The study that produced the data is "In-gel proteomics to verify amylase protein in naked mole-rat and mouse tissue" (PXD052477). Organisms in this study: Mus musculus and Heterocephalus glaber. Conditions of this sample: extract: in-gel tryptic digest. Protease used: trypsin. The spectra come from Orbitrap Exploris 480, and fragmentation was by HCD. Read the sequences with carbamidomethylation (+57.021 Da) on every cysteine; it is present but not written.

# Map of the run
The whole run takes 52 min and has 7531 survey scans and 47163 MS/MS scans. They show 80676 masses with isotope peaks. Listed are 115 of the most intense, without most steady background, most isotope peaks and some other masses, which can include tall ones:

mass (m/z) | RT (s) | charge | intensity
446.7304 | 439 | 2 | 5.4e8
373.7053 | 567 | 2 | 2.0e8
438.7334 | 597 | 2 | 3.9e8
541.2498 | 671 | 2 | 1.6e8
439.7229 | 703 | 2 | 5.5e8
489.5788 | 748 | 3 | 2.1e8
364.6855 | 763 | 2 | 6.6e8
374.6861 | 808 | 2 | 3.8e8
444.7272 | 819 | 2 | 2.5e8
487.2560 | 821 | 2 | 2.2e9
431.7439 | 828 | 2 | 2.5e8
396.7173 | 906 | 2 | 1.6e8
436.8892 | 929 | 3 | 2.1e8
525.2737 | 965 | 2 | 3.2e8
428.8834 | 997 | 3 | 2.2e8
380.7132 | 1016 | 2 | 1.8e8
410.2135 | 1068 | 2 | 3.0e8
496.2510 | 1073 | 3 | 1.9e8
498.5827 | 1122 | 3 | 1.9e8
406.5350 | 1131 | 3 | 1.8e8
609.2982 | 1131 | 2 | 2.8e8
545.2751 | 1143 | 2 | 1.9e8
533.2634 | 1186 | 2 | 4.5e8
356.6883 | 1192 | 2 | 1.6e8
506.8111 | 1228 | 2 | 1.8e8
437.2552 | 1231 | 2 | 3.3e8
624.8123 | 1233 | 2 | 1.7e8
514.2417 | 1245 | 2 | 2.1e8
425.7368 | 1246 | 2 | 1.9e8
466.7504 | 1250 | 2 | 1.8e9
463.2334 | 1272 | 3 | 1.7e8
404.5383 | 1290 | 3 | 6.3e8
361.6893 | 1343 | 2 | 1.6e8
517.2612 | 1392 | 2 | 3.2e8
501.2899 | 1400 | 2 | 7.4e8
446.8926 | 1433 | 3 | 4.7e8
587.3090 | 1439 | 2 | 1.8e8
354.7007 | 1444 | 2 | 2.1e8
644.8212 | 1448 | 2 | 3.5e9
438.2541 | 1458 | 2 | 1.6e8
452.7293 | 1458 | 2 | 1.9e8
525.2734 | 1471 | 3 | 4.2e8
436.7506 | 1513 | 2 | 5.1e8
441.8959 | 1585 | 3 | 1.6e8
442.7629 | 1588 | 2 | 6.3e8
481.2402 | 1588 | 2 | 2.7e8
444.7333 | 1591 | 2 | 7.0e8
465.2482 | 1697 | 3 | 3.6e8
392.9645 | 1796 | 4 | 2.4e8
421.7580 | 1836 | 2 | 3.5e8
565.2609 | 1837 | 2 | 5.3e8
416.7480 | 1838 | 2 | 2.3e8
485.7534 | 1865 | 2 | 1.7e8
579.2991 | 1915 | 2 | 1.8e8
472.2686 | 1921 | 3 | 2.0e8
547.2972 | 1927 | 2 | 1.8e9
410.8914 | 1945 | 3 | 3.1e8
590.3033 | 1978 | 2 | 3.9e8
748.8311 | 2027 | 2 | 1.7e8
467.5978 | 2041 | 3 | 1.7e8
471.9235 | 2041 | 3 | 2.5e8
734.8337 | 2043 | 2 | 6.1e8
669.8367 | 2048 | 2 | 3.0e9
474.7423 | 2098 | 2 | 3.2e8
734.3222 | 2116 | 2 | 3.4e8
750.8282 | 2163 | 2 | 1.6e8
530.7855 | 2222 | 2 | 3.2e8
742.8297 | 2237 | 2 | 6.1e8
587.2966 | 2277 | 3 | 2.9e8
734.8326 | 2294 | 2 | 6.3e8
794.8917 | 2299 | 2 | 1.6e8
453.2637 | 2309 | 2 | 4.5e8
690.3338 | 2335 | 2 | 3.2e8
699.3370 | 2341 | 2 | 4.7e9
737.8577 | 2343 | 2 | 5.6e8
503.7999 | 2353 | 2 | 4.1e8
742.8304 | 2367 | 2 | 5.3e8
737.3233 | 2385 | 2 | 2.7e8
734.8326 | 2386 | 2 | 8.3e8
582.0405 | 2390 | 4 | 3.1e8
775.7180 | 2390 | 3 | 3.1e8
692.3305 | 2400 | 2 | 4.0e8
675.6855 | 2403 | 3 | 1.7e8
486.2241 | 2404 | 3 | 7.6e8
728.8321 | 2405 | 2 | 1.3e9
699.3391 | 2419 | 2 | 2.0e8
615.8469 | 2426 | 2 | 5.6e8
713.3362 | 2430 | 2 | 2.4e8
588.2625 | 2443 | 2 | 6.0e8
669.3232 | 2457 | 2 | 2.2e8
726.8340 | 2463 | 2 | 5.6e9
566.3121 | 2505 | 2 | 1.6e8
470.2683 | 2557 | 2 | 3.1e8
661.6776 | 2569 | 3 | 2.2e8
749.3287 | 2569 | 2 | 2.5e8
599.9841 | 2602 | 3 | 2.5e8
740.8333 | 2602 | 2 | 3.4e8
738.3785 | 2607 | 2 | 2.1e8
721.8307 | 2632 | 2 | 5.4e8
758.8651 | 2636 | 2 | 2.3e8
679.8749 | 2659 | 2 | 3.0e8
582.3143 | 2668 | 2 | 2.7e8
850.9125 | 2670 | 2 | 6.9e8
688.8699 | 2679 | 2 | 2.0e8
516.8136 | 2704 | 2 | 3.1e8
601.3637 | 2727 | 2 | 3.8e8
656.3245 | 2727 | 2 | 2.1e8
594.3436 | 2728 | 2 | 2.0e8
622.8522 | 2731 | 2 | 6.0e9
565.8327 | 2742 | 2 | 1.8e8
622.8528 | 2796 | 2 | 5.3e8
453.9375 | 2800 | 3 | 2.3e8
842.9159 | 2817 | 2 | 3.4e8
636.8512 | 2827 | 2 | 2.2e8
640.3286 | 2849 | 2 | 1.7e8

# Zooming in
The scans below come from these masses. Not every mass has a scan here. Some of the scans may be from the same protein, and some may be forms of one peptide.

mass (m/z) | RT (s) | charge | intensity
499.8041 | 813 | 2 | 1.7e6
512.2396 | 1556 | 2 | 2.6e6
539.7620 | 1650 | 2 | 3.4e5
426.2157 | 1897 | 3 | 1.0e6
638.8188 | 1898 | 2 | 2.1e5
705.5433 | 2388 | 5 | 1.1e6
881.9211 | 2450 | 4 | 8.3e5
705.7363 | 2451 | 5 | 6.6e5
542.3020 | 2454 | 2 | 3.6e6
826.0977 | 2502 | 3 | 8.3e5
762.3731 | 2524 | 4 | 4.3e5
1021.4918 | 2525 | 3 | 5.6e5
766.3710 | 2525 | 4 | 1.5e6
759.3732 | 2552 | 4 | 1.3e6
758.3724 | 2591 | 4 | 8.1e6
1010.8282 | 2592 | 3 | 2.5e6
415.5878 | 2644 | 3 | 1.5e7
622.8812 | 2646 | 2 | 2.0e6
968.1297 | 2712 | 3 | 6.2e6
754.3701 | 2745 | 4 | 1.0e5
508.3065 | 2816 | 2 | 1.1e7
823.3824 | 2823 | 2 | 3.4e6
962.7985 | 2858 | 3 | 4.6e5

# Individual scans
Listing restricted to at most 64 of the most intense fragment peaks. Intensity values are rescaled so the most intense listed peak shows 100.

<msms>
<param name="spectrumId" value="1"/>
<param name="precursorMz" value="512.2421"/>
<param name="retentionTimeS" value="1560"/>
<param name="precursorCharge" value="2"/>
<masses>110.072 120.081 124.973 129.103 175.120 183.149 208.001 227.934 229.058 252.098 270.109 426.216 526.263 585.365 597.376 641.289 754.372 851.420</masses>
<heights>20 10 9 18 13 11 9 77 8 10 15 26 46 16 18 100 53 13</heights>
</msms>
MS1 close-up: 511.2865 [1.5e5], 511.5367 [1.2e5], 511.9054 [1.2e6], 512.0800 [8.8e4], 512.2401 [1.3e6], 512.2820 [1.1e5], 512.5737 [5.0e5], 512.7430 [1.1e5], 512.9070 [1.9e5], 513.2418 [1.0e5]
Ion assignments: 175.120 (y(1)), 526.263 (y(4)), 641.289 (y(5)), 754.372 (y(6)), 851.420 (y(7)), 426.216 (y(7)^2+), 270.109 (b(3)), 252.098 (b(3)-H2O)
Sequences that fit: {"DGPLDSTYR": "99%"}
Source protein: Carbonic anhydrase (CA2, A0A0P6IYD3, Heterocephalus glaber)

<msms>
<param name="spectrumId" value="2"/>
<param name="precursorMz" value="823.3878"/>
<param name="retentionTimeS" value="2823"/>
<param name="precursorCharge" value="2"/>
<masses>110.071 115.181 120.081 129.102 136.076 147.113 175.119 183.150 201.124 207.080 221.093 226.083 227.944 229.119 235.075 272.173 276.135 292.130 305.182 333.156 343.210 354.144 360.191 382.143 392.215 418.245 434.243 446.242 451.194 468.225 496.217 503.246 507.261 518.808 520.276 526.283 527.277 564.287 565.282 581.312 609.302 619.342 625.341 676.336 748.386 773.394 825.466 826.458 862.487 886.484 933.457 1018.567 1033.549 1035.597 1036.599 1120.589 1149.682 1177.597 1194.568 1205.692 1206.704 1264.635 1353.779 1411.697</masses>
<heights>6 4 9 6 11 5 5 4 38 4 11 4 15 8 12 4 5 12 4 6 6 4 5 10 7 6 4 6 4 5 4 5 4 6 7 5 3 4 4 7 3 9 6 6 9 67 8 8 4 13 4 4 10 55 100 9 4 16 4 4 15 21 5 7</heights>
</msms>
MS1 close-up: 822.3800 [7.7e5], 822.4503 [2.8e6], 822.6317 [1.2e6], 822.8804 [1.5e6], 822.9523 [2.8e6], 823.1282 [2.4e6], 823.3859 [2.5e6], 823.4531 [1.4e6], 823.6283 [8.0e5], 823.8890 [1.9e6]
Ion assignments: 175.119 (y(1)), 272.173 (y(2)), 343.210 (y(3)), 676.336 (y(6)), 773.394 (y(7)), 886.484 (y(8)), 1033.549 (y(9)), 1120.589 (y(10)), 1177.597 (y(11)), 1264.635 (y(12)), 1411.697 (y(13)), 235.075 (b(2)), 382.143 (b(3)), 207.080 (a(2)), 120.081 (imm. F)
Sequences that fit: {"M(+15.99)SFSGSFLPGFEAPR": "99%"}
Source protein: 4-hydroxyphenylpyruvate dioxygenase (Hpd, A0AAX6P575, Heterocephalus glaber)
Probable second peptide in the scan: YGAFGLPITVVHVDR, 2+, precursor 822.45. Ions: 221.093 (b(2)), 292.130 (b(3)), 496.217 (b(5)), 609.302 (b(6)), 625.341 (y(5)), 1035.597 (y(9))

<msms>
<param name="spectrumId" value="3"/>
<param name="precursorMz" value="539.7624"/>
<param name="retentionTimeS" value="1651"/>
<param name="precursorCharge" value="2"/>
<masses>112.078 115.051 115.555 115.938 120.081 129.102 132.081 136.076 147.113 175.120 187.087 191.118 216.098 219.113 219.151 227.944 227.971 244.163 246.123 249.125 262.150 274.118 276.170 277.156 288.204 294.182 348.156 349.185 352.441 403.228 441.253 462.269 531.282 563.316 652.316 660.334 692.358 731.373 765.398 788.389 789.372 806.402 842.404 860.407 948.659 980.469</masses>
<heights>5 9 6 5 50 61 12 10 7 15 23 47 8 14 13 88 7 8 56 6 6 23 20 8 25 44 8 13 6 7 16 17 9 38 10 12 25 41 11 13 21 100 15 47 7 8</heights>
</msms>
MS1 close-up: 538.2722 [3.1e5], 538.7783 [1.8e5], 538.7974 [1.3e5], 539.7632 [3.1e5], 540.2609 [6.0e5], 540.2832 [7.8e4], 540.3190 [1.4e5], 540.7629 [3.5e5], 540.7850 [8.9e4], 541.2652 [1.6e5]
Ion assignments: 175.120 (y(1)), 288.204 (y(2)), 403.228 (y(3)), 531.282 (y(4)), 660.334 (y(5)), 731.373 (y(6)), 860.407 (y(7)), 219.113 (b(2)), 348.156 (b(3)), 842.404 (y(7)-H2O), 191.118 (a(2)), 120.081 (imm. F)
Sequences that fit: {"AFEAEQDLR": "99%"}
Source protein: 4-hydroxyphenylpyruvate dioxygenase (Hpd, A0AAX6P575, Heterocephalus glaber)
Probable second peptide in the scan: SWNETLSSR, 2+, precursor 540.26. Ions: 262.150 (y(2)), 274.118 (b(2)), 349.185 (y(3)), 462.269 (y(4)), 563.316 (y(5)), 692.358 (y(6)), 806.402 (y(7))

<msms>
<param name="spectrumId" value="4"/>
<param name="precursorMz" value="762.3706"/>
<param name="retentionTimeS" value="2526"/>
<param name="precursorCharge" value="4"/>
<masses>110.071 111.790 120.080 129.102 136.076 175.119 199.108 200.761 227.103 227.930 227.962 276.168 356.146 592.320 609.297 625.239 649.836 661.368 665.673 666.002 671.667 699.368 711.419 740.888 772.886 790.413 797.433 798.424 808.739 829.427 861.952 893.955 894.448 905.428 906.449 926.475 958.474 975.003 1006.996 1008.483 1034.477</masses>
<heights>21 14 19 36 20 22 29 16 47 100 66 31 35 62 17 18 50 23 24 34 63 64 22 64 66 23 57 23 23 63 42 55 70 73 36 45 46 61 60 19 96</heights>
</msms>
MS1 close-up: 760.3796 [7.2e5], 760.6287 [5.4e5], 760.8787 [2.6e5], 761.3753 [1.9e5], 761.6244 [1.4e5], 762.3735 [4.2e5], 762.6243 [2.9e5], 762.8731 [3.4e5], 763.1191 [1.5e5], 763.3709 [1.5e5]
Ion assignments: 175.119 (y(1)), 711.419 (y(6)), 592.320 (y(9)^2+), 649.836 (y(10)^2+), 699.368 (y(11)^2+), 772.886 (y(12)^2+), 829.427 (y(13)^2+), 893.955 (y(14)^2+), 958.474 (y(15)^2+), 1006.996 (y(16)^2+), 671.667 (y(16)^3+), 661.368 (b(6)), 790.413 (b(7)), 905.428 (b(8)), 1034.477 (b(9)), 740.888 (y(12)-CH4SO^2+), 797.433 (y(13)-CH4SO^2+), 861.952 (y(14)-CH4SO^2+), 926.475 (y(15)-CH4SO^2+), 975.003 (y(16)-CH4SO^2+), 199.108 (internal PT), 227.103 (internal EP), 356.146 (internal EPE), 120.080 (imm. F)
Sequences that fit: {"KLNFSAEDEPEELM(+15.99)VDNW(+15.99)RPTQPLR": "70%"}
Source protein: Carbonic anhydrase (CA2, A0A0P6IYD3, Heterocephalus glaber), if the peptide is right

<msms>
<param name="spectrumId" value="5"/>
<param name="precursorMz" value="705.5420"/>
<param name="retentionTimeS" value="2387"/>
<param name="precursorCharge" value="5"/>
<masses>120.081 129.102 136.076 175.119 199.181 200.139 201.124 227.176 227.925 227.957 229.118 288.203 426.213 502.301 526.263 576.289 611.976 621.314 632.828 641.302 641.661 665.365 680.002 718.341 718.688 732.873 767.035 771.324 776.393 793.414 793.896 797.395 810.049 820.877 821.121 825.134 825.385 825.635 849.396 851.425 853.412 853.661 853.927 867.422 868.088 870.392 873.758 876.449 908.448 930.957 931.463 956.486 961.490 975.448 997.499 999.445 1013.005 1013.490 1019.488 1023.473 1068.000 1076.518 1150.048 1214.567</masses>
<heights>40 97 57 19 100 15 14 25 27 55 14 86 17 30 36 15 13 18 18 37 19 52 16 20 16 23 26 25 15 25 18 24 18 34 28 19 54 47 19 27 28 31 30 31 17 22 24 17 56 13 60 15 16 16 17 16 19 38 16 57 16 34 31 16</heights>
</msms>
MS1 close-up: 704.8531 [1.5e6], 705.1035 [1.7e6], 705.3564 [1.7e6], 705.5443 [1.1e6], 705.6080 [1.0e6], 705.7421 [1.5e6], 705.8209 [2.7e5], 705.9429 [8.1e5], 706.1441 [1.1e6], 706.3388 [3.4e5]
Relative to scan 1, the neutral mass is about 2500.20 Da heavier. Shared peaks include that scan's y(1), y(4), y(7) and y(7)^2+.
Ion assignments: 175.119 (y(1)), 526.263 (y(4)), 851.425 (y(7)), 426.213 (y(7)^2+), 908.448 (y(8)), 1023.473 (y(9)), 576.289 (y(10)^2+), 632.828 (y(11)^2+), 732.873 (y(13)^2+), 961.490 (y(17)^2+), 1076.518 (y(19)^2+), 1150.048 (y(20)^2+), 767.035 (y(20)^3+), 1214.567 (y(21)^2+), 810.049 (y(21)^3+), 227.176 (b(2)), 997.499 (b(9)), 1068.000 (y(19)-NH3^2+), 199.181 (a(2)), 120.081 (imm. F), 136.076 (imm. Y)
Sequences that fit: {"IINNGHSFNVEFDDSQNKAELKDGPLDSTYR": "99%"}
Source protein: Carbonic anhydrase (CA2, A0A0P6IYD3, Heterocephalus glaber)

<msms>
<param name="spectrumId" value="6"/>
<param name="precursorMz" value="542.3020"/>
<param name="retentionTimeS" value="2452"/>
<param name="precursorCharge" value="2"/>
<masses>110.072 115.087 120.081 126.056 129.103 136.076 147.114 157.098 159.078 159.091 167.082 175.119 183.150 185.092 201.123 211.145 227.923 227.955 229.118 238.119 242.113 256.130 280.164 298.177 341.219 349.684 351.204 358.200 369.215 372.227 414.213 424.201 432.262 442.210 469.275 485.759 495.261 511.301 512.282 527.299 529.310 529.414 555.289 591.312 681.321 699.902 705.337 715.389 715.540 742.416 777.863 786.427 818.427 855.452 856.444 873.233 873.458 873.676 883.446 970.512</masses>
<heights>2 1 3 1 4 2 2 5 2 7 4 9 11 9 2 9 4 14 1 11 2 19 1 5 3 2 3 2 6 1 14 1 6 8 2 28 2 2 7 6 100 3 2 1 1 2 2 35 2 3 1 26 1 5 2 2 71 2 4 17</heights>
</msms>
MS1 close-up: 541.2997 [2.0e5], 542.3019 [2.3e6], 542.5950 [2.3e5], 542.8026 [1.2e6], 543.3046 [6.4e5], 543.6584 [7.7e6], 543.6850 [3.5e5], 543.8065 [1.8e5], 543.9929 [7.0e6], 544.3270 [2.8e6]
Ion assignments: 175.119 (y(1)), 432.262 (y(4)), 529.310 (y(5)), 715.389 (y(6)), 358.200 (y(6)^2+), 786.427 (y(7)), 873.458 (y(8)), 970.512 (y(9)), 485.759 (y(9)^2+), 211.145 (b(2)), 298.177 (b(3)), 369.215 (b(4)), 555.289 (b(5)), 511.301 (y(5)-H2O), 512.282 (y(5)-NH3), 349.684 (y(6)-NH3^2+), 855.452 (y(8)-H2O), 280.164 (b(3)-H2O), 351.204 (b(4)-H2O), 183.150 (a(2)), 341.219 (a(4)), 527.299 (a(5)), 157.098 (internal PS-CO), 159.078 (internal SA), 167.082 (internal PS-H2O), 185.092 (internal PS), 201.123 (internal SL), 238.119 (internal PSA-H2O), 242.113 (internal PGS), 256.130 (internal PSA), 442.210 (internal PSAW), 159.091 (imm. W)
Sequences that fit: {"LPSAWPGSLR": "99%"}
Source protein: Heat shock protein beta-8 (HSPB8, G5BEF5, Heterocephalus glaber)

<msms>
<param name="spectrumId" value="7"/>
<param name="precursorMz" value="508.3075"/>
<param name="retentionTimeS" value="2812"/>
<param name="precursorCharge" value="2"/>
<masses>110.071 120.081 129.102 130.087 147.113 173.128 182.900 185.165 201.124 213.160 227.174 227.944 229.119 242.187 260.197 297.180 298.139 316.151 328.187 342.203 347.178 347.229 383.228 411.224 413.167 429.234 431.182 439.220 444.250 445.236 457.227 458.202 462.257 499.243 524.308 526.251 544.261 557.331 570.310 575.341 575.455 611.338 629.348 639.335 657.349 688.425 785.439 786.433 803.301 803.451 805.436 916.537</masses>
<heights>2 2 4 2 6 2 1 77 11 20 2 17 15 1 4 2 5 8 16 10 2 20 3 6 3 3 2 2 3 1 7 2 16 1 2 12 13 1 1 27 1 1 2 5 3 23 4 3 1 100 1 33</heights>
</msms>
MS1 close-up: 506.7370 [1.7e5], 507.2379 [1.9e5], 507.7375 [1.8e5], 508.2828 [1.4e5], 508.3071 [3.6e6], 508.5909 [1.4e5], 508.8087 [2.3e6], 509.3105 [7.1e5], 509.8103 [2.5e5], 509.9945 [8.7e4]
Ion assignments: 147.113 (y(1)), 260.197 (y(2)), 347.229 (y(3)), 462.257 (y(4)), 575.341 (y(5)), 688.425 (y(6)), 803.451 (y(7)), 916.537 (y(8)), 213.160 (b(2)), 328.187 (b(3)), 129.102 (y(1)-H2O), 130.087 (y(1)-NH3), 242.187 (y(2)-H2O), 444.250 (y(4)-H2O), 557.331 (y(5)-H2O), 785.439 (y(7)-H2O), 185.165 (a(2)), 173.128 (internal SI-CO), 201.124 (internal SI), 227.174 (internal IL), 229.119 (internal LD), 298.139 (internal LDS-H2O), 316.151 (internal LDS), 342.203 (internal LDI), 429.234 (internal ILDS), 457.227 (internal DILD)
Sequences that fit: {"VLDILDSIK": "99%"}
Source protein: Carbonic anhydrase (CA2, A0A0P6IYD3, Heterocephalus glaber)

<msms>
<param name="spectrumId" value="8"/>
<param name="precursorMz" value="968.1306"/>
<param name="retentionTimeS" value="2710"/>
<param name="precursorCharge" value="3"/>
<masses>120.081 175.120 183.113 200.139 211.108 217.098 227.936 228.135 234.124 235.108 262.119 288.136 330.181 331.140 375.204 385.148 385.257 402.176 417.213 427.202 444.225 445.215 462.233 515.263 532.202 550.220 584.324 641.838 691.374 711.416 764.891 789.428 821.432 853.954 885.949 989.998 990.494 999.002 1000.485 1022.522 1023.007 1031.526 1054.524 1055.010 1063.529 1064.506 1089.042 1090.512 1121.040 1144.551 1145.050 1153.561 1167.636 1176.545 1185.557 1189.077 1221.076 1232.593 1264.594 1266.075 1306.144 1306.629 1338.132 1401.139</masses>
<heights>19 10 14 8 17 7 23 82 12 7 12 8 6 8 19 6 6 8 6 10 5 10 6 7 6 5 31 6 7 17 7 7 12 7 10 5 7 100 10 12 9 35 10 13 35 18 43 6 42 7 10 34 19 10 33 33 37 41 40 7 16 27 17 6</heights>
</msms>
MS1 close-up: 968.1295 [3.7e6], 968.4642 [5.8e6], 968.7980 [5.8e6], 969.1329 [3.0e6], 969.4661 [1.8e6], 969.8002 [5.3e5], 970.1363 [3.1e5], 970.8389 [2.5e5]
Ion assignments: 175.120 (y(1)), 385.257 (y(3)), 711.416 (y(6)), 1167.636 (y(9)), 584.324 (y(9)^2+), 641.838 (y(10)^2+), 691.374 (y(11)^2+), 764.891 (y(12)^2+), 821.432 (y(13)^2+), 885.949 (y(14)^2+), 999.002 (y(16)^2+), 1063.529 (y(17)^2+), 1121.040 (y(18)^2+), 1185.557 (y(19)^2+), 1221.076 (y(20)^2+), 1264.594 (y(21)^2+), 1338.132 (y(22)^2+), 228.135 (b(2)), 375.204 (b(3)), 462.233 (b(4)), 789.428 (y(13)-CH4SO^2+), 853.954 (y(14)-CH4SO^2+), 989.998 (y(16)-H2O^2+), 990.494 (y(16)-NH3^2+), 1031.526 (y(17)-CH4SO^2+), 1054.524 (y(17)-H2O^2+), 1055.010 (y(17)-NH3^2+), 1089.042 (y(18)-CH4SO^2+), 1153.561 (y(19)-CH4SO^2+), 1176.545 (y(19)-H2O^2+), 1189.077 (y(20)-CH4SO^2+), 1232.593 (y(21)-CH4SO^2+), 211.108 (b(2)-NH3), 444.225 (b(4)-H2O), 515.263 (b(5)-H2O), 200.139 (a(2)), 217.098 (internal FS-H2O), 234.124 (internal NF-CO), 235.108 (internal FS), 262.119 (internal NF), 120.081 (imm. F)
Sequences that fit: {"LNFSAEDEPEELM(+15.99)VDNWRPTQPLR": "99%"}
Source protein: Carbonic anhydrase (CA2, A0A0P6IYD3, Heterocephalus glaber)

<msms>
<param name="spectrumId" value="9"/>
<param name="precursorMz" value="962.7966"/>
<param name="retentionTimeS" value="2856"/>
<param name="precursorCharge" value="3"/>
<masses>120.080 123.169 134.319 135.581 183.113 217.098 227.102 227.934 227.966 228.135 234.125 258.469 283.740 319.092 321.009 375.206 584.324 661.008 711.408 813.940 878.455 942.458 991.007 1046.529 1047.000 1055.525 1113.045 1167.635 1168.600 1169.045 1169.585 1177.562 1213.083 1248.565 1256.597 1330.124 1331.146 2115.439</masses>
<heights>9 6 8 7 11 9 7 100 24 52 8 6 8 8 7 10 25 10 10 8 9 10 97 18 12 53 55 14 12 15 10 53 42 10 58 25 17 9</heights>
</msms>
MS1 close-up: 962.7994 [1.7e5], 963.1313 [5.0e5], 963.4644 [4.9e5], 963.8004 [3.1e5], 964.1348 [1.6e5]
Relative to scan 8, the neutral mass is about 16.00 Da lighter. Recurring here: scan 8's b(2), b(3), y(6), y(9) and y(9)^2+. Shifted by that mass, divided by the ion's charge: scan 8's y(16)^2+ to 991.007, y(17)^2+ to 1055.525, y(18)^2+ to 1113.045, y(19)^2+ to 1177.562, y(20)^2+ to 1213.083.
Ion assignments: 711.408 (y(6)), 1167.635 (y(9)), 584.324 (y(9)^2+), 942.458 (y(15)^2+), 991.007 (y(16)^2+), 1055.525 (y(17)^2+), 1113.045 (y(18)^2+), 1177.562 (y(19)^2+), 1213.083 (y(20)^2+), 1256.597 (y(21)^2+), 1330.124 (y(22)^2+), 228.135 (b(2)), 375.206 (b(3)), 1046.529 (y(17)-H2O^2+), 1047.000 (y(17)-NH3^2+), 1169.045 (y(19)-NH3^2+), 227.102 (internal EP), 120.080 (imm. F)
Sequences that fit: {"LNFSAEDEPEELMVDNWRPTQPLR": "90%"}
Source protein: Carbonic anhydrase (CA2, A0A0P6IYD3, Heterocephalus glaber)

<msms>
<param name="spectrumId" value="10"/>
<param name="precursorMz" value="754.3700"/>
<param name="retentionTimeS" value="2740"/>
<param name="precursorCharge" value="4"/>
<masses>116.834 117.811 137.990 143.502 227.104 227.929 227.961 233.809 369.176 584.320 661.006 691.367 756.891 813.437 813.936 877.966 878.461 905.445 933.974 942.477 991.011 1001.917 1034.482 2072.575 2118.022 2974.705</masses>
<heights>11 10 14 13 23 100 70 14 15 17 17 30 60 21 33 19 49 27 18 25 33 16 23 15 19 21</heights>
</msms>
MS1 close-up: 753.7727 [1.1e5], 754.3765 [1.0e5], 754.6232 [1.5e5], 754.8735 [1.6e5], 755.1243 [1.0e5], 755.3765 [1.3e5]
Against scan 9, this peptide measures about 128.08 Da heavier. The peaks in common include that scan's y(9)^2+, y(15)^2+ and y(16)^2+.
Ion assignments: 584.320 (y(9)^2+), 691.367 (y(11)^2+), 756.891 (y(12)^2+), 813.437 (y(13)^2+), 877.966 (y(14)^2+), 942.477 (y(15)^2+), 991.011 (y(16)^2+), 661.006 (y(16)^3+), 905.445 (b(8)), 1034.482 (b(9)), 933.974 (y(15)-NH3^2+), 227.104 (internal EP), 813.936 (y(13)^2+ iso1)
Sequences that fit: {"KLNFSAEDEPEELMVDNWRPTQPLR": "90%"}
Source protein: Carbonic anhydrase (CA2, A0A0P6IYD3, Heterocephalus glaber)

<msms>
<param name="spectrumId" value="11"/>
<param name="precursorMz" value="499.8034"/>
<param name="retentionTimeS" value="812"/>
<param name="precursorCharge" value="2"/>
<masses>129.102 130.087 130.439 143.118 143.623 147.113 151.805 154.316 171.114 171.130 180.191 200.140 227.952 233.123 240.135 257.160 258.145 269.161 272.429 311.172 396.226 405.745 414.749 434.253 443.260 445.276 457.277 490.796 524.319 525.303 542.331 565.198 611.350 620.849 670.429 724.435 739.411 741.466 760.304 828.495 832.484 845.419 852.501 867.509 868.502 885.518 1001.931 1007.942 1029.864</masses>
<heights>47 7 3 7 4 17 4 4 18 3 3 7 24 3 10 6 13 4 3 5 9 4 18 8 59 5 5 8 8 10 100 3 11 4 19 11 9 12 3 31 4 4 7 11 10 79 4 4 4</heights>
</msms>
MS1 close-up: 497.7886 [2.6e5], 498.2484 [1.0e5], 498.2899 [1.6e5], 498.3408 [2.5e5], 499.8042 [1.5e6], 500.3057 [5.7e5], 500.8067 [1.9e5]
Ion assignments: 147.113 (y(1)), 445.276 (y(4)), 542.331 (y(5)), 670.429 (y(6)), 741.466 (y(7)), 828.495 (y(8)), 414.749 (y(8)^2+), 885.518 (y(9)), 443.260 (y(9)^2+), 171.114 (b(2)), 258.145 (b(3)), 457.277 (b(5)), 611.350 (b(7)), 724.435 (b(8)), 852.501 (b(9)), 129.102 (y(1)-H2O), 130.087 (y(1)-NH3), 257.160 (y(2)-H2O), 525.303 (y(5)-NH3), 405.745 (y(8)-H2O^2+), 867.509 (y(9)-H2O), 868.502 (y(9)-NH3), 434.253 (y(9)-H2O^2+), 240.135 (b(3)-H2O), 311.172 (b(4)-H2O), 143.118 (a(2)), 490.796 (precursor-H2O^2+), 200.140 (internal AK), 396.226 (internal PGLQ)
Sequences that fit: {"IGSAKPGLQK": "99%"}
Source protein: Carbonic anhydrase (CA2, A0A0P6IYD3, Heterocephalus glaber)

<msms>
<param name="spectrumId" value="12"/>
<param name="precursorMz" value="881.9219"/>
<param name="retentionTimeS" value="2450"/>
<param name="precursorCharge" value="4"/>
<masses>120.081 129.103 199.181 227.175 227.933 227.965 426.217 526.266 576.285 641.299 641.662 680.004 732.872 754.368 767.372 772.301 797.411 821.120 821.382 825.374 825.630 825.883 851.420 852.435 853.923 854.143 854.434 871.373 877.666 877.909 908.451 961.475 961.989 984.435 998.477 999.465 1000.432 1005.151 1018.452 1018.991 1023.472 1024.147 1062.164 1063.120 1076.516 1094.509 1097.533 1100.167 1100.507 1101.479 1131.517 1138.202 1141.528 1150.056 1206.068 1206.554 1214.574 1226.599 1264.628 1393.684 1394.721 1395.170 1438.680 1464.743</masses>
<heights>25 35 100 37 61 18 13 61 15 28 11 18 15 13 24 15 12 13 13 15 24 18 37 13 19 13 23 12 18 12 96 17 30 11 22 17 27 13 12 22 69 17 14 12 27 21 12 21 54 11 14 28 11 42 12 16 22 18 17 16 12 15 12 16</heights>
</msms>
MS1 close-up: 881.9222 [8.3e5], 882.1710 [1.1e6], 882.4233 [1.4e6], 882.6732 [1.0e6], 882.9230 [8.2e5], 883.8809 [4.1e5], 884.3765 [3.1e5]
Compared with scan 5, the neutral mass is about 0.98 Da heavier. The peaks in common include that scan's y(8), y(9), y(10)^2+, y(13)^2+, y(17)^2+, y(19)^2+, y(20)^2+ and y(21)^2+. Shifted by that mass: scan 5's b(9) to 998.477.
Ion assignments: 526.266 (y(4)), 641.299 (y(5)), 754.368 (y(6)), 851.420 (y(7)), 426.217 (y(7)^2+), 908.451 (y(8)), 1023.472 (y(9)), 576.285 (y(10)^2+), 1264.628 (y(11)), 1393.684 (y(12)), 1464.743 (y(13)), 732.872 (y(13)^2+), 853.923 (y(15)^2+), 961.475 (y(17)^2+), 1018.991 (y(18)^2+), 1076.516 (y(19)^2+), 1150.056 (y(20)^2+), 1214.574 (y(21)^2+), 1062.164 (y(28)^3+), 1100.167 (y(29)^3+), 825.374 (y(29)^4+), 227.175 (b(2)), 998.477 (b(9)), 1097.533 (b(10)), 1226.599 (b(11)), 1141.528 (y(20)-NH3^2+), 1206.068 (y(21)-NH3^2+), 199.181 (a(2)), 877.666 (precursor-NH3^4+), 120.081 (imm. F), 825.630 (y(29)^4+ iso1), 825.883 (y(29)^4+ iso2), 877.909 (precursor-NH3^4+ iso1), 1100.507 (y(29)^3+ iso1)
Sequences that fit: {"IINN(+0.98)GHSFNVEFDDSQNKAELKDGPLDSTYR": "65%", "IINNGHSFN(+0.98)VEFDDSQNKAELKDGPLDSTYR": "20%", "IIN(+0.98)NGHSFNVEFDDSQNKAELKDGPLDSTYR": "10%"}
Source protein: Carbonic anhydrase (CA2, A0A0P6IYD3, Heterocephalus glaber)

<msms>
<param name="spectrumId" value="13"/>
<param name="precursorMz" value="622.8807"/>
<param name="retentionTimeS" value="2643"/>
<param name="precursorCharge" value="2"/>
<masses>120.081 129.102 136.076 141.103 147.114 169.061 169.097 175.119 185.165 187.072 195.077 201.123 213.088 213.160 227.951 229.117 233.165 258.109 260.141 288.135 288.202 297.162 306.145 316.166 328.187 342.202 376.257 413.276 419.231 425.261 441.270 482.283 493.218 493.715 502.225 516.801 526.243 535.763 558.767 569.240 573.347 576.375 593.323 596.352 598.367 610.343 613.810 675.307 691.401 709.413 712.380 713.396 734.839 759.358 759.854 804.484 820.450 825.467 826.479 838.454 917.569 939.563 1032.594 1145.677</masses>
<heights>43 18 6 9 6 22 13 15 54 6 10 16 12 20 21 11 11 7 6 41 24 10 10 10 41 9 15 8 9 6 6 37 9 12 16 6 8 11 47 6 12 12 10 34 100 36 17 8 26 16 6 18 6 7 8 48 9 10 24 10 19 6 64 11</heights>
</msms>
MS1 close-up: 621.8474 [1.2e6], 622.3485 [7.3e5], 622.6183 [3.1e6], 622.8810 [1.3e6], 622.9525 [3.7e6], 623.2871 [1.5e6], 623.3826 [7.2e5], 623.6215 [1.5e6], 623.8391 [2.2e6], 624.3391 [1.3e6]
Compared with scan 7, the neutral mass is about 229.15 Da heavier. The peaks in common include that scan's b(2), b(3) and y(1). Shifted by that mass: scan 7's y(3) to 576.375 (y(5) here), y(4) to 691.401 (y(6) here), y(5) to 804.484 (y(7) here), y(6) to 917.569 (y(8) here), y(7) to 1032.594 (y(9) here).
Ion assignments: 147.114 (y(1)), 376.257 (y(3)), 576.375 (y(5)), 691.401 (y(6)), 804.484 (y(7)), 917.569 (y(8)), 1032.594 (y(9)), 516.801 (y(9)^2+), 1145.677 (y(10)), 573.347 (y(10)^2+), 213.160 (b(2)), 328.187 (b(3)), 441.270 (b(4)), 129.102 (y(1)-H2O), 185.165 (a(2)), 413.276 (a(4)), 342.202 (internal LDI)
Sequences that fit: {"VLDILDSIKTK": "99%"}
Source protein: Carbonic anhydrase (CA2, A0A0P6IYD3, Heterocephalus glaber)

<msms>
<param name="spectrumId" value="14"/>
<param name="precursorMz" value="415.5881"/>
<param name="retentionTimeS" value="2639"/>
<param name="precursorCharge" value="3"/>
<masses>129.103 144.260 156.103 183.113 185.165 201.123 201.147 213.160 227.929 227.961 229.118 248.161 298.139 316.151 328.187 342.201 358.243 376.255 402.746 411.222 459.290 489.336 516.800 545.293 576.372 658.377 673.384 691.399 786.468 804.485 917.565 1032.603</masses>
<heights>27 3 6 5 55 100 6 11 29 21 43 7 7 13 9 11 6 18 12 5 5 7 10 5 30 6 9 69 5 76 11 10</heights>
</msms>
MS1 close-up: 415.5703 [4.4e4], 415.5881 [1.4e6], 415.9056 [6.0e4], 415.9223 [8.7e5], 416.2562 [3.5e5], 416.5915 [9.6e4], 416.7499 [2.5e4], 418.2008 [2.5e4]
The same neutral mass as scan 13, in a different charge state and at about the same time. Shared peaks include that scan's b(3), y(3), y(5), y(6), y(7), y(8), y(9) and y(9)^2+.
Ion assignments: 248.161 (y(2)), 376.255 (y(3)), 489.336 (y(4)), 576.372 (y(5)), 691.399 (y(6)), 804.485 (y(7)), 402.746 (y(7)^2+), 917.565 (y(8)), 459.290 (y(8)^2+), 1032.603 (y(9)), 516.800 (y(9)^2+), 213.160 (b(2)), 328.187 (b(3)), 129.103 (y(1)-H2O), 358.243 (y(3)-H2O), 673.384 (y(6)-H2O), 786.468 (y(7)-H2O), 185.165 (a(2)), 183.113 (internal SI-H2O), 201.123 (internal SI), 229.118 (internal LD), 298.139 (internal LDS-H2O), 316.151 (internal LDS), 342.201 (internal LDI)
Sequences that fit: {"VLDILDSIKTK": "99%"}
Source protein: Carbonic anhydrase (CA2, A0A0P6IYD3, Heterocephalus glaber)

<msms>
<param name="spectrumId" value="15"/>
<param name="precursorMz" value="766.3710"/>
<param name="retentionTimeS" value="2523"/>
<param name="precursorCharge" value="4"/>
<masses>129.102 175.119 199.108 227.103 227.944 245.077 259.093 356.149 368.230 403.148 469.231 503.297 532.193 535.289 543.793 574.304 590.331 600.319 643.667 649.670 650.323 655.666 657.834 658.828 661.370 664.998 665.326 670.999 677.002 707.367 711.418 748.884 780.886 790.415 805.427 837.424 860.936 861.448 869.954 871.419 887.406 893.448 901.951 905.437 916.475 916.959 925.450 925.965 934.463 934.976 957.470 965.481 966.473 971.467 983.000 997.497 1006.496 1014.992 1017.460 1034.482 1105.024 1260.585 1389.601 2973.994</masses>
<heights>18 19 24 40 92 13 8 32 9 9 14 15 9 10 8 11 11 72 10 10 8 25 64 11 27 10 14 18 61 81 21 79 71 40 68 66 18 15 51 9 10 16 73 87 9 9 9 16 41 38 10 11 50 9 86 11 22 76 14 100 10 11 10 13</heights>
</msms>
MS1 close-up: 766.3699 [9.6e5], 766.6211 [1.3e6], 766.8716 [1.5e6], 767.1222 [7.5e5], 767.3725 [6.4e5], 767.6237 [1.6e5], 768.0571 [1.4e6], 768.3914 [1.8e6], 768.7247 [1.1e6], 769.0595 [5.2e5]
Relative to scan 10, this peptide measures about 48.00 Da heavier. Shared peaks include that scan's b(8) and b(9). Moved by the same mass, divided by the ion's charge: scan 10's y(12)^2+ to 780.886, y(13)^2+ to 837.424, y(14)^2+ to 901.951, y(15)^2+ to 966.473, y(16)^2+ to 1014.992.
Ion assignments: 175.119 (y(1)), 711.418 (y(6)), 600.319 (y(9)^2+), 657.834 (y(10)^2+), 707.367 (y(11)^2+), 780.886 (y(12)^2+), 837.424 (y(13)^2+), 901.951 (y(14)^2+), 966.473 (y(15)^2+), 1014.992 (y(16)^2+), 677.002 (y(16)^3+), 503.297 (b(4)), 590.331 (b(5)), 661.370 (b(6)), 790.415 (b(7)), 905.437 (b(8)), 1034.482 (b(9)), 1260.585 (b(11)), 368.230 (y(3)-NH3), 748.884 (y(12)-CH4SO^2+), 805.427 (y(13)-CH4SO^2+), 869.954 (y(14)-CH4SO^2+), 957.470 (y(15)-H2O^2+), 983.000 (y(16)-CH4SO^2+), 1006.496 (y(16)-NH3^2+), 1017.460 (b(9)-NH3), 199.108 (internal PT), 227.103 (internal EP), 245.077 (internal ED), 259.093 (internal EE), 356.149 (internal EPE), 403.148 (internal SAED), 469.231 (internal PEEL)
Sequences that fit: {"KLNFSAEDEPEELM(+15.99)VDNW(+31.99)RPTQPLR": "85%"}
Source protein: Carbonic anhydrase (CA2, A0A0P6IYD3, Heterocephalus glaber)

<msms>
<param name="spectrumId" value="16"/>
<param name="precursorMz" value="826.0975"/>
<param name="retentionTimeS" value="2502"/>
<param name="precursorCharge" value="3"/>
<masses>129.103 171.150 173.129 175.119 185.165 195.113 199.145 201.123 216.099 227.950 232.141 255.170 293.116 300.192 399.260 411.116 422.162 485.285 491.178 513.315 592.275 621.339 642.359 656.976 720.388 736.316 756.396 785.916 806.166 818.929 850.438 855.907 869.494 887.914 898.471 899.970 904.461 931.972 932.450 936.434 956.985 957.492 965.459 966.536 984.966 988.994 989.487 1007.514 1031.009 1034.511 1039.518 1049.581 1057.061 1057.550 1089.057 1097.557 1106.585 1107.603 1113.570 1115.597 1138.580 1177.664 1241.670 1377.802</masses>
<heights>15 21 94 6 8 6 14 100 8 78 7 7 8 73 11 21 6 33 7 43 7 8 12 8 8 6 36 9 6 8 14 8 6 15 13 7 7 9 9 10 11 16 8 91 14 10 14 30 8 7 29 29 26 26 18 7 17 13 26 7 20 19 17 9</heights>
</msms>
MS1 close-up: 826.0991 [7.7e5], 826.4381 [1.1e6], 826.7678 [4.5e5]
Ion assignments: 175.119 (y(1)), 232.141 (y(2)), 513.315 (y(5)), 642.359 (y(6)), 756.396 (y(7)), 869.494 (y(8)), 966.536 (y(9)), 1113.570 (y(10)), 1241.670 (y(11)), 621.339 (y(11)^2+), 785.916 (y(14)^2+), 850.438 (y(15)^2+), 931.972 (y(16)^2+), 988.994 (y(17)^2+), 1039.518 (y(18)^2+), 1089.057 (y(19)^2+), 1138.580 (y(20)^2+), 201.123 (b(2)), 300.192 (b(3)), 399.260 (b(4)), 1031.009 (b(18)^2+), 1049.581 (y(10)-CH4SO), 1177.664 (y(11)-CH4SO), 899.970 (y(16)-CH4SO^2+), 1007.514 (y(18)-CH4SO^2+), 1106.585 (y(20)-CH4SO^2+), 173.129 (a(2)), 171.150 (internal VV-CO), 199.145 (internal VV), 216.099 (internal TN), 989.487 (y(17)^2+ iso1)
Sequences that fit: {"SIVVTNYEESIKM(+15.99)PINEPALGR": "99%"}
Source protein: 4-hydroxyphenylpyruvate dioxygenase (Hpd, A0AAX6P575, Heterocephalus glaber)

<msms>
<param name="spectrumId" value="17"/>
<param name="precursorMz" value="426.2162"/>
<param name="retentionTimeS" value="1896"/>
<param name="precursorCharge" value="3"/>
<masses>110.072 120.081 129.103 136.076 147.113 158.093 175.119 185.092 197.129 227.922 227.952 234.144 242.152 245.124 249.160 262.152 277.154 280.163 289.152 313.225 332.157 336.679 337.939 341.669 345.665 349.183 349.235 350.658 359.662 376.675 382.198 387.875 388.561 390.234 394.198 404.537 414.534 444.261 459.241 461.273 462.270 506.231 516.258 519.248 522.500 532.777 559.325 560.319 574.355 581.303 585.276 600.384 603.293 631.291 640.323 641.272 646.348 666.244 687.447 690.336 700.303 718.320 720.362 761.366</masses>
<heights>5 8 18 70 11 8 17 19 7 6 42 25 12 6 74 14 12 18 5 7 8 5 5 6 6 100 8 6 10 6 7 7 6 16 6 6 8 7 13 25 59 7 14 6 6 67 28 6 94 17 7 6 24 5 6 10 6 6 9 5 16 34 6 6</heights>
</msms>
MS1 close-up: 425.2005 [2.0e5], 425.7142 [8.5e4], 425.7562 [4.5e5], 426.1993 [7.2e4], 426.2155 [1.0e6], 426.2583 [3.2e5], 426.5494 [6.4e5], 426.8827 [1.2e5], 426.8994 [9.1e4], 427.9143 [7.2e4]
Ion assignments: 175.119 (y(1)), 262.152 (y(2)), 349.183 (y(3)), 462.270 (y(4)), 559.325 (y(5)), 280.163 (y(5)^2+), 646.348 (y(6)), 761.366 (y(7)), 459.241 (y(8)^2+), 532.777 (y(9)^2+), 581.303 (y(10)^2+), 387.875 (y(10)^3+), 516.258 (b(4)), 631.291 (b(5)), 718.320 (b(6)), 359.662 (b(6)^2+), 158.093 (y(1)-NH3), 245.124 (y(2)-NH3), 444.261 (y(4)-H2O), 700.303 (b(6)-H2O), 350.658 (b(6)-H2O^2+), 185.092 (a(2)), 332.157 (a(3)), 603.293 (a(5)), 120.081 (imm. F)
Sequences that fit: {"DPFRDSPLSSR": "99%"}
Source protein: Heat shock protein beta-8 (HSPB8, G5BEF5, Heterocephalus glaber)

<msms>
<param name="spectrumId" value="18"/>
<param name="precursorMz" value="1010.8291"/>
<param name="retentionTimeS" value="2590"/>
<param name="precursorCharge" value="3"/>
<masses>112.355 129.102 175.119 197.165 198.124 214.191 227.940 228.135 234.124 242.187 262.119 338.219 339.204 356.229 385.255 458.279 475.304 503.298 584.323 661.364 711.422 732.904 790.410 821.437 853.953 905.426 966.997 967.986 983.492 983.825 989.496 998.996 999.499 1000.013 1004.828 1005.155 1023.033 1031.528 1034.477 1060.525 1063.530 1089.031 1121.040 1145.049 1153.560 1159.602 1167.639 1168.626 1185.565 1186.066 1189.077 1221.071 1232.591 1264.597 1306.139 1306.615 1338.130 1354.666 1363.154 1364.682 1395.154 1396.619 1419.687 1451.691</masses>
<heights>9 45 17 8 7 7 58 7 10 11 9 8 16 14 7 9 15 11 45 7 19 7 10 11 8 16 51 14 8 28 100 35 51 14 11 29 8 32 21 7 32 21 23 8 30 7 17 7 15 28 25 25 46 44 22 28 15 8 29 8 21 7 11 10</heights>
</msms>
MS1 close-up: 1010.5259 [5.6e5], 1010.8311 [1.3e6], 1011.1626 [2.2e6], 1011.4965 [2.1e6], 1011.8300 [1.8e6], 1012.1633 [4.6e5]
Relative to scan 10, the neutral mass is about 16.01 Da heavier. Recurring here: scan 10's b(8), b(9) and y(9)^2+. Moved by the same mass, divided by the ion's charge: that scan's y(13)^2+ to 821.437, y(16)^2+ to 998.996.
Ion assignments: 175.119 (y(1)), 385.255 (y(3)), 711.422 (y(6)), 1167.639 (y(9)), 584.323 (y(9)^2+), 821.437 (y(13)^2+), 998.996 (y(16)^2+), 1063.530 (y(17)^2+), 1121.040 (y(18)^2+), 1185.565 (y(19)^2+), 1221.071 (y(20)^2+), 1264.597 (y(21)^2+), 1338.130 (y(22)^2+), 1395.154 (y(23)^2+), 1451.691 (y(24)^2+), 242.187 (b(2)), 356.229 (b(3)), 503.298 (b(4)), 661.364 (b(6)), 790.410 (b(7)), 905.426 (b(8)), 1034.477 (b(9)), 1364.682 (y(11)-NH3), 966.997 (y(16)-CH4SO^2+), 1031.528 (y(17)-CH4SO^2+), 1089.031 (y(18)-CH4SO^2+), 1153.560 (y(19)-CH4SO^2+), 1189.077 (y(20)-CH4SO^2+), 1232.591 (y(21)-CH4SO^2+), 338.219 (b(3)-H2O), 339.204 (b(3)-NH3), 1363.154 (b(23)-H2O^2+), 1419.687 (b(24)-H2O^2+), 214.191 (a(2)), 475.304 (a(4)), 989.496 (precursor-CH4SO^3+), 1004.828 (precursor-H2O^3+), 1005.155 (precursor-NH3^3+), 228.135 (internal LN), 234.124 (internal NF-CO), 262.119 (internal NF), 999.499 (y(16)^2+ iso1), 1186.066 (y(19)^2+ iso1)
Sequences that fit: {"KLNFSAEDEPEELM(+15.99)VDNWRPTQPLR": "99%"}
Source protein: Carbonic anhydrase (CA2, A0A0P6IYD3, Heterocephalus glaber)

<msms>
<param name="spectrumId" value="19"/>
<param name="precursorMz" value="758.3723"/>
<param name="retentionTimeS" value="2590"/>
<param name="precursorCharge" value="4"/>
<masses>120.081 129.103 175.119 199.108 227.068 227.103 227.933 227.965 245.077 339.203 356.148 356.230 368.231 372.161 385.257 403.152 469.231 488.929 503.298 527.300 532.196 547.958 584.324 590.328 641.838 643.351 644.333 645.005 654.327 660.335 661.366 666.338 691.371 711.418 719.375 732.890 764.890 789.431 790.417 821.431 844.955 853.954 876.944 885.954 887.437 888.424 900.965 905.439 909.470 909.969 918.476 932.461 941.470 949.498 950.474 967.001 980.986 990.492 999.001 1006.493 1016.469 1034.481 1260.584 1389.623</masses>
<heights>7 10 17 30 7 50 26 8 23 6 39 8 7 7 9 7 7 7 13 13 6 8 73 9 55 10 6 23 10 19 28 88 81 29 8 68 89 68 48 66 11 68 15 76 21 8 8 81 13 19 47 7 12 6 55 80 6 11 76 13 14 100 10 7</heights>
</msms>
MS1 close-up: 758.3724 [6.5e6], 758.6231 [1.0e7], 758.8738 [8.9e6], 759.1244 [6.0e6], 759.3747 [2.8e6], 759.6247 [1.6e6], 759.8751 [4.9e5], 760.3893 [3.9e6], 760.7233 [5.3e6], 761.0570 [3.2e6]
The same neutral mass as scan 18, at another charge and at about the same time. The peaks in common include that scan's b(8), b(9), y(1), y(3), y(6), y(9)^2+, y(13)^2+ and y(16)^2+.
Ion assignments: 175.119 (y(1)), 385.257 (y(3)), 711.418 (y(6)), 527.300 (y(8)^2+), 584.324 (y(9)^2+), 641.838 (y(10)^2+), 691.371 (y(11)^2+), 764.890 (y(12)^2+), 821.431 (y(13)^2+), 547.958 (y(13)^3+), 885.954 (y(14)^2+), 950.474 (y(15)^2+), 999.001 (y(16)^2+), 666.338 (y(16)^3+), 356.230 (b(3)), 503.298 (b(4)), 590.328 (b(5)), 661.366 (b(6)), 790.417 (b(7)), 905.439 (b(8)), 1034.481 (b(9)), 1260.584 (b(11)), 1389.623 (b(12)), 368.231 (y(3)-NH3), 732.890 (y(12)-CH4SO^2+), 789.431 (y(13)-CH4SO^2+), 853.954 (y(14)-CH4SO^2+), 876.944 (y(14)-H2O^2+), 918.476 (y(15)-CH4SO^2+), 941.470 (y(15)-H2O^2+), 967.001 (y(16)-CH4SO^2+), 990.492 (y(16)-NH3^2+), 339.203 (b(3)-NH3), 643.351 (b(6)-H2O), 887.437 (b(8)-H2O), 1016.469 (b(9)-H2O), 1006.493 (a(9)), 199.108 (internal PT), 227.068 (internal ED-H2O), 227.103 (internal EP), 245.077 (internal ED), 356.148 (internal EPE), 469.231 (internal PEEL), 120.081 (imm. F)
Sequences that fit: {"KLNFSAEDEPEELM(+15.99)VDNWRPTQPLR": "99%"}
Source protein: Carbonic anhydrase (CA2, A0A0P6IYD3, Heterocephalus glaber)

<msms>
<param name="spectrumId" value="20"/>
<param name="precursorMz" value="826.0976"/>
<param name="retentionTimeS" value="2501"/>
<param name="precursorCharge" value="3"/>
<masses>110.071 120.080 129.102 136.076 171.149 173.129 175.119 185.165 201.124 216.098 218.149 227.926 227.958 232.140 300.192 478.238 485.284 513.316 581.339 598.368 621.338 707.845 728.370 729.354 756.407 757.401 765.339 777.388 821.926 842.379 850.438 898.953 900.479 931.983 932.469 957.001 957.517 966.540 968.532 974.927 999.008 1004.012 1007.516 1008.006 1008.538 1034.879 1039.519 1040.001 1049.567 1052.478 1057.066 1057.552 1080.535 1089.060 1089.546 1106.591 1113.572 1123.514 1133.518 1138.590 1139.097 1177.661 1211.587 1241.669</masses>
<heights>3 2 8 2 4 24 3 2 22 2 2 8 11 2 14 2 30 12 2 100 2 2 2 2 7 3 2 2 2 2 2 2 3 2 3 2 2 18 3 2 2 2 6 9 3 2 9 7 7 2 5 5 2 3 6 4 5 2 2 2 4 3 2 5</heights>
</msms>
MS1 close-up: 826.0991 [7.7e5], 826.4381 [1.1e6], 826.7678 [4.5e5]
The same precursor as scan 16 and at about the same time. Recurring here: scan 16's y(9), y(10), y(11), y(11)^2+, y(15)^2+, y(18)^2+, y(19)^2+ and y(20)^2+.
Ion assignments: 175.119 (y(1)), 232.140 (y(2)), 513.316 (y(5)), 756.407 (y(7)), 966.540 (y(9)), 1113.572 (y(10)), 1241.669 (y(11)), 621.338 (y(11)^2+), 850.438 (y(15)^2+), 1039.519 (y(18)^2+), 1089.060 (y(19)^2+), 1138.590 (y(20)^2+), 201.124 (b(2)), 300.192 (b(3)), 1007.516 (y(18)-CH4SO^2+), 1080.535 (y(19)-NH3^2+), 1106.591 (y(20)-CH4SO^2+), 173.129 (a(2)), 136.076 (imm. Y), 1139.097 (y(20)^2+ iso1)
Sequences that fit: {"SIVVTNYEESIKM(+15.99)PINEPALGR": "99%"}
Source protein: 4-hydroxyphenylpyruvate dioxygenase (Hpd, A0AAX6P575, Heterocephalus glaber)

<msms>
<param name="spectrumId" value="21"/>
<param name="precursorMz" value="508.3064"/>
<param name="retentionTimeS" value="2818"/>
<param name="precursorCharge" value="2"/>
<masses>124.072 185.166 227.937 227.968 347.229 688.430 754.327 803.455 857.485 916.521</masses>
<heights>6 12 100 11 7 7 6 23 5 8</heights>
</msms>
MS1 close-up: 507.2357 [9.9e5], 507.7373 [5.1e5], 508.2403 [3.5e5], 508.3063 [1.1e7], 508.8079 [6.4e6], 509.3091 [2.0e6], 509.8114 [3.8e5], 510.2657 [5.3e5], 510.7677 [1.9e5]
The same precursor as scan 7 and at about the same time. Shared peaks include that scan's y(3), y(6), y(7) and y(8).
Ion assignments: 347.229 (y(3)), 688.430 (y(6)), 803.455 (y(7)), 916.521 (y(8)), 185.166 (a(2))
Sequences that fit: {"VLDILDSIK": "99%"}
Source protein: Carbonic anhydrase (CA2, A0A0P6IYD3, Heterocephalus glaber)

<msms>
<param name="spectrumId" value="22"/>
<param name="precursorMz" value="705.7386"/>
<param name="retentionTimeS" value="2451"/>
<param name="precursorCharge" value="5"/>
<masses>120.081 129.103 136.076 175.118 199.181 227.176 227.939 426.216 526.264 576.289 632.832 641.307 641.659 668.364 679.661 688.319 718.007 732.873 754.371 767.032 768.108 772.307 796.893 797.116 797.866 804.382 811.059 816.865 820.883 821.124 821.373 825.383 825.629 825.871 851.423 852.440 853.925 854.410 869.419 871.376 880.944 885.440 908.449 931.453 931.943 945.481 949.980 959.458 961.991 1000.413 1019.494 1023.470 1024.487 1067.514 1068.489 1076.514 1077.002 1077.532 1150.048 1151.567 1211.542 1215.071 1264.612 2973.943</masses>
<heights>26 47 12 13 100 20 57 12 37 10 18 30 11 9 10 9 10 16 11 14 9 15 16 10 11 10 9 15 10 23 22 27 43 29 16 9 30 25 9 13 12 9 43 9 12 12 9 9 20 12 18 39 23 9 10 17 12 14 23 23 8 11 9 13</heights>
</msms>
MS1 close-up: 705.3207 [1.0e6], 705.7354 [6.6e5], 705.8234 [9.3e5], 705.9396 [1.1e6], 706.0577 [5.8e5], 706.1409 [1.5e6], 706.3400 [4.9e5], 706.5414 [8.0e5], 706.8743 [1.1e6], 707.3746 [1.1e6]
Compared with scan 5, this peptide measures about 0.98 Da heavier. Shared peaks include scan 5's y(4), y(7), y(7)^2+, y(8), y(9), y(10)^2+, y(11)^2+ and y(13)^2+. Shifted by that mass, divided by the ion's charge: scan 5's y(17)^2+ to 961.991, y(19)^2+ to 1077.002, y(21)^2+ to 1215.071.
Ion assignments: 175.118 (y(1)), 526.264 (y(4)), 754.371 (y(6)), 851.423 (y(7)), 426.216 (y(7)^2+), 908.449 (y(8)), 1023.470 (y(9)), 1151.567 (y(10)), 576.289 (y(10)^2+), 632.832 (y(11)^2+), 732.873 (y(13)^2+), 853.925 (y(15)^2+), 961.991 (y(17)^2+), 641.659 (y(17)^3+), 1019.494 (y(18)^2+), 1077.002 (y(19)^2+), 1215.071 (y(21)^2+), 1264.612 (y(22)^2+), 959.458 (y(25)^3+), 227.176 (b(2)), 1068.489 (y(19)-NH3^2+), 199.181 (a(2)), 120.081 (imm. F), 136.076 (imm. Y)
Sequences that fit: {"IINNGHSFNVEFDDSQ(+0.98)NKAELKDGPLDSTYR": "60%", "IINNGHSFNVEFDDSQN(+0.98)KAELKDGPLDSTYR": "30%", "IINN(+0.98)GHSFNVEFDDSQNKAELKDGPLDSTYR": "5%"}
Source protein: Carbonic anhydrase (CA2, A0A0P6IYD3, Heterocephalus glaber)

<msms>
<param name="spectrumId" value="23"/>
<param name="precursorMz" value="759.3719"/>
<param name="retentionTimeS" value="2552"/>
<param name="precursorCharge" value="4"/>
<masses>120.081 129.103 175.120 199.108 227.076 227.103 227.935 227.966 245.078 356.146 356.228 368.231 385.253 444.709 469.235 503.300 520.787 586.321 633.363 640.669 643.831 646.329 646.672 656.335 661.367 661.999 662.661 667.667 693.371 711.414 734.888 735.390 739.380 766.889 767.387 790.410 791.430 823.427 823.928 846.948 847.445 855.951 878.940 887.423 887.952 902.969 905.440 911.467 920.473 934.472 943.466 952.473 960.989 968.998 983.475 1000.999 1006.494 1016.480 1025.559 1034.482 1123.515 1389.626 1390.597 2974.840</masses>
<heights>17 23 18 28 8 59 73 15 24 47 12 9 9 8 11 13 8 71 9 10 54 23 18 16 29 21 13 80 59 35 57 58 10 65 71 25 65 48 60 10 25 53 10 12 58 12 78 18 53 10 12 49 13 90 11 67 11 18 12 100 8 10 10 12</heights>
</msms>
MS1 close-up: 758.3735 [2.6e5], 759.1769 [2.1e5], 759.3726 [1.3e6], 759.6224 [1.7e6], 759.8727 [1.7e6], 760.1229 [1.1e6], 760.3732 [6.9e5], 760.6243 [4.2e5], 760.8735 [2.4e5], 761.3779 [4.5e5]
Relative to scan 18, the neutral mass is about 3.99 Da heavier. Recurring here: that scan's b(4), b(6), b(7), b(8), b(9), y(1), y(3) and y(6). Shifted by that mass, divided by the ion's charge: scan 18's y(9)^2+ to 586.321, y(13)^2+ to 823.427, y(16)^2+ to 1000.999.
Ion assignments: 175.120 (y(1)), 385.253 (y(3)), 711.414 (y(6)), 586.321 (y(9)^2+), 643.831 (y(10)^2+), 693.371 (y(11)^2+), 766.889 (y(12)^2+), 823.427 (y(13)^2+), 887.952 (y(14)^2+), 952.473 (y(15)^2+), 1000.999 (y(16)^2+), 667.667 (y(16)^3+), 356.228 (b(3)), 503.300 (b(4)), 661.367 (b(6)), 790.410 (b(7)), 905.440 (b(8)), 1034.482 (b(9)), 1389.626 (b(12)), 368.231 (y(3)-NH3), 520.787 (y(8)-NH3^2+), 734.888 (y(12)-CH4SO^2+), 791.430 (y(13)-CH4SO^2+), 855.951 (y(14)-CH4SO^2+), 878.940 (y(14)-H2O^2+), 920.473 (y(15)-CH4SO^2+), 943.466 (y(15)-H2O^2+), 968.998 (y(16)-CH4SO^2+), 887.423 (b(8)-H2O), 444.709 (b(8)-NH3^2+), 1016.480 (b(9)-H2O), 199.108 (internal PT), 227.103 (internal EP), 245.078 (internal ED), 356.146 (internal EPE), 120.081 (imm. F), 735.390 (y(12)-CH4SO^2+ iso1), 767.387 (y(12)^2+ iso1), 823.928 (y(13)^2+ iso1)
Sequences that fit: {"KLNFSAEDEPEELM(+15.99)VDNW(+3.99)RPTQPLR": "85%"}
Source protein: Carbonic anhydrase (CA2, A0A0P6IYD3, Heterocephalus glaber)

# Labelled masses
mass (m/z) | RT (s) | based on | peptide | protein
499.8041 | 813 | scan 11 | IGSAKPGLQK | CA2
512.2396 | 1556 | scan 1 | DGPLDSTYR | CA2
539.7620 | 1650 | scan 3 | AFEAEQDLR | Hpd
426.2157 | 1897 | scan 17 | DPFRDSPLSSR | HSPB8
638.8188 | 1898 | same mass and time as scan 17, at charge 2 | DPFRDSPLSSR | HSPB8
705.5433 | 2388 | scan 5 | IINNGHSFNVEFDDSQNKAELKDGPLDSTYR | CA2
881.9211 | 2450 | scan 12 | IINN(+0.98)GHSFNVEFDDSQNKAELKDGPLDSTYR (site uncertain) | CA2
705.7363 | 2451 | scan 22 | IINNGHSFNVEFDDSQ(+0.98)NKAELKDGPLDSTYR (site uncertain) | CA2
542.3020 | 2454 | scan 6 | LPSAWPGSLR | HSPB8
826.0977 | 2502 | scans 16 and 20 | SIVVTNYEESIKM(+15.99)PINEPALGR | Hpd
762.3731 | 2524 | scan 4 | KLNFSAEDEPEELM(+15.99)VDNW(+15.99)RPTQPLR (uncertain) | CA2, if the peptide is right
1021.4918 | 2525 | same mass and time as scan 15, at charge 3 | KLNFSAEDEPEELM(+15.99)VDNW(+31.99)RPTQPLR | CA2
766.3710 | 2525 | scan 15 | KLNFSAEDEPEELM(+15.99)VDNW(+31.99)RPTQPLR | CA2
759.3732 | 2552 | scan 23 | KLNFSAEDEPEELM(+15.99)VDNW(+3.99)RPTQPLR | CA2
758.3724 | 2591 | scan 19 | KLNFSAEDEPEELM(+15.99)VDNWRPTQPLR | CA2
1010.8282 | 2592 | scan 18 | KLNFSAEDEPEELM(+15.99)VDNWRPTQPLR | CA2
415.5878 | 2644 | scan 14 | VLDILDSIKTK | CA2
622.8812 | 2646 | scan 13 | VLDILDSIKTK | CA2
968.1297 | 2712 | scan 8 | LNFSAEDEPEELM(+15.99)VDNWRPTQPLR | CA2
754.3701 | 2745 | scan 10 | KLNFSAEDEPEELMVDNWRPTQPLR | CA2
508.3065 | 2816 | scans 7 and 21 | VLDILDSIK | CA2
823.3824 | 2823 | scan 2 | M(+15.99)SFSGSFLPGFEAPR | Hpd
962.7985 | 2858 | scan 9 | LNFSAEDEPEELMVDNWRPTQPLR | CA2

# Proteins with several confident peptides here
- Scans 1, 5, 7, 8, 9, 10, 11, 12, 13, 14, 15, 18, 19, 21, 22 and 23: 7 peptides of Carbonic anhydrase (CA2, A0A0P6IYD3, Heterocephalus glaber). These scans cover residues 59-89, 149-169 and 227-251 of its 260 residues. Scan 4 may belong here too.
- Scans 2, 3, 16 and 20: 3 peptides of 4-hydroxyphenylpyruvate dioxygenase (Hpd, A0AAX6P575, Heterocephalus glaber). These scans cover residues 150-164, 226-247 and 370-378 of its 393 residues.
- Scans 6 and 17: 2 peptides of Heat shock protein beta-8 (HSPB8, G5BEF5, Heterocephalus glaber). These scans cover residues 19-29 and 56-65 of its 196 residues.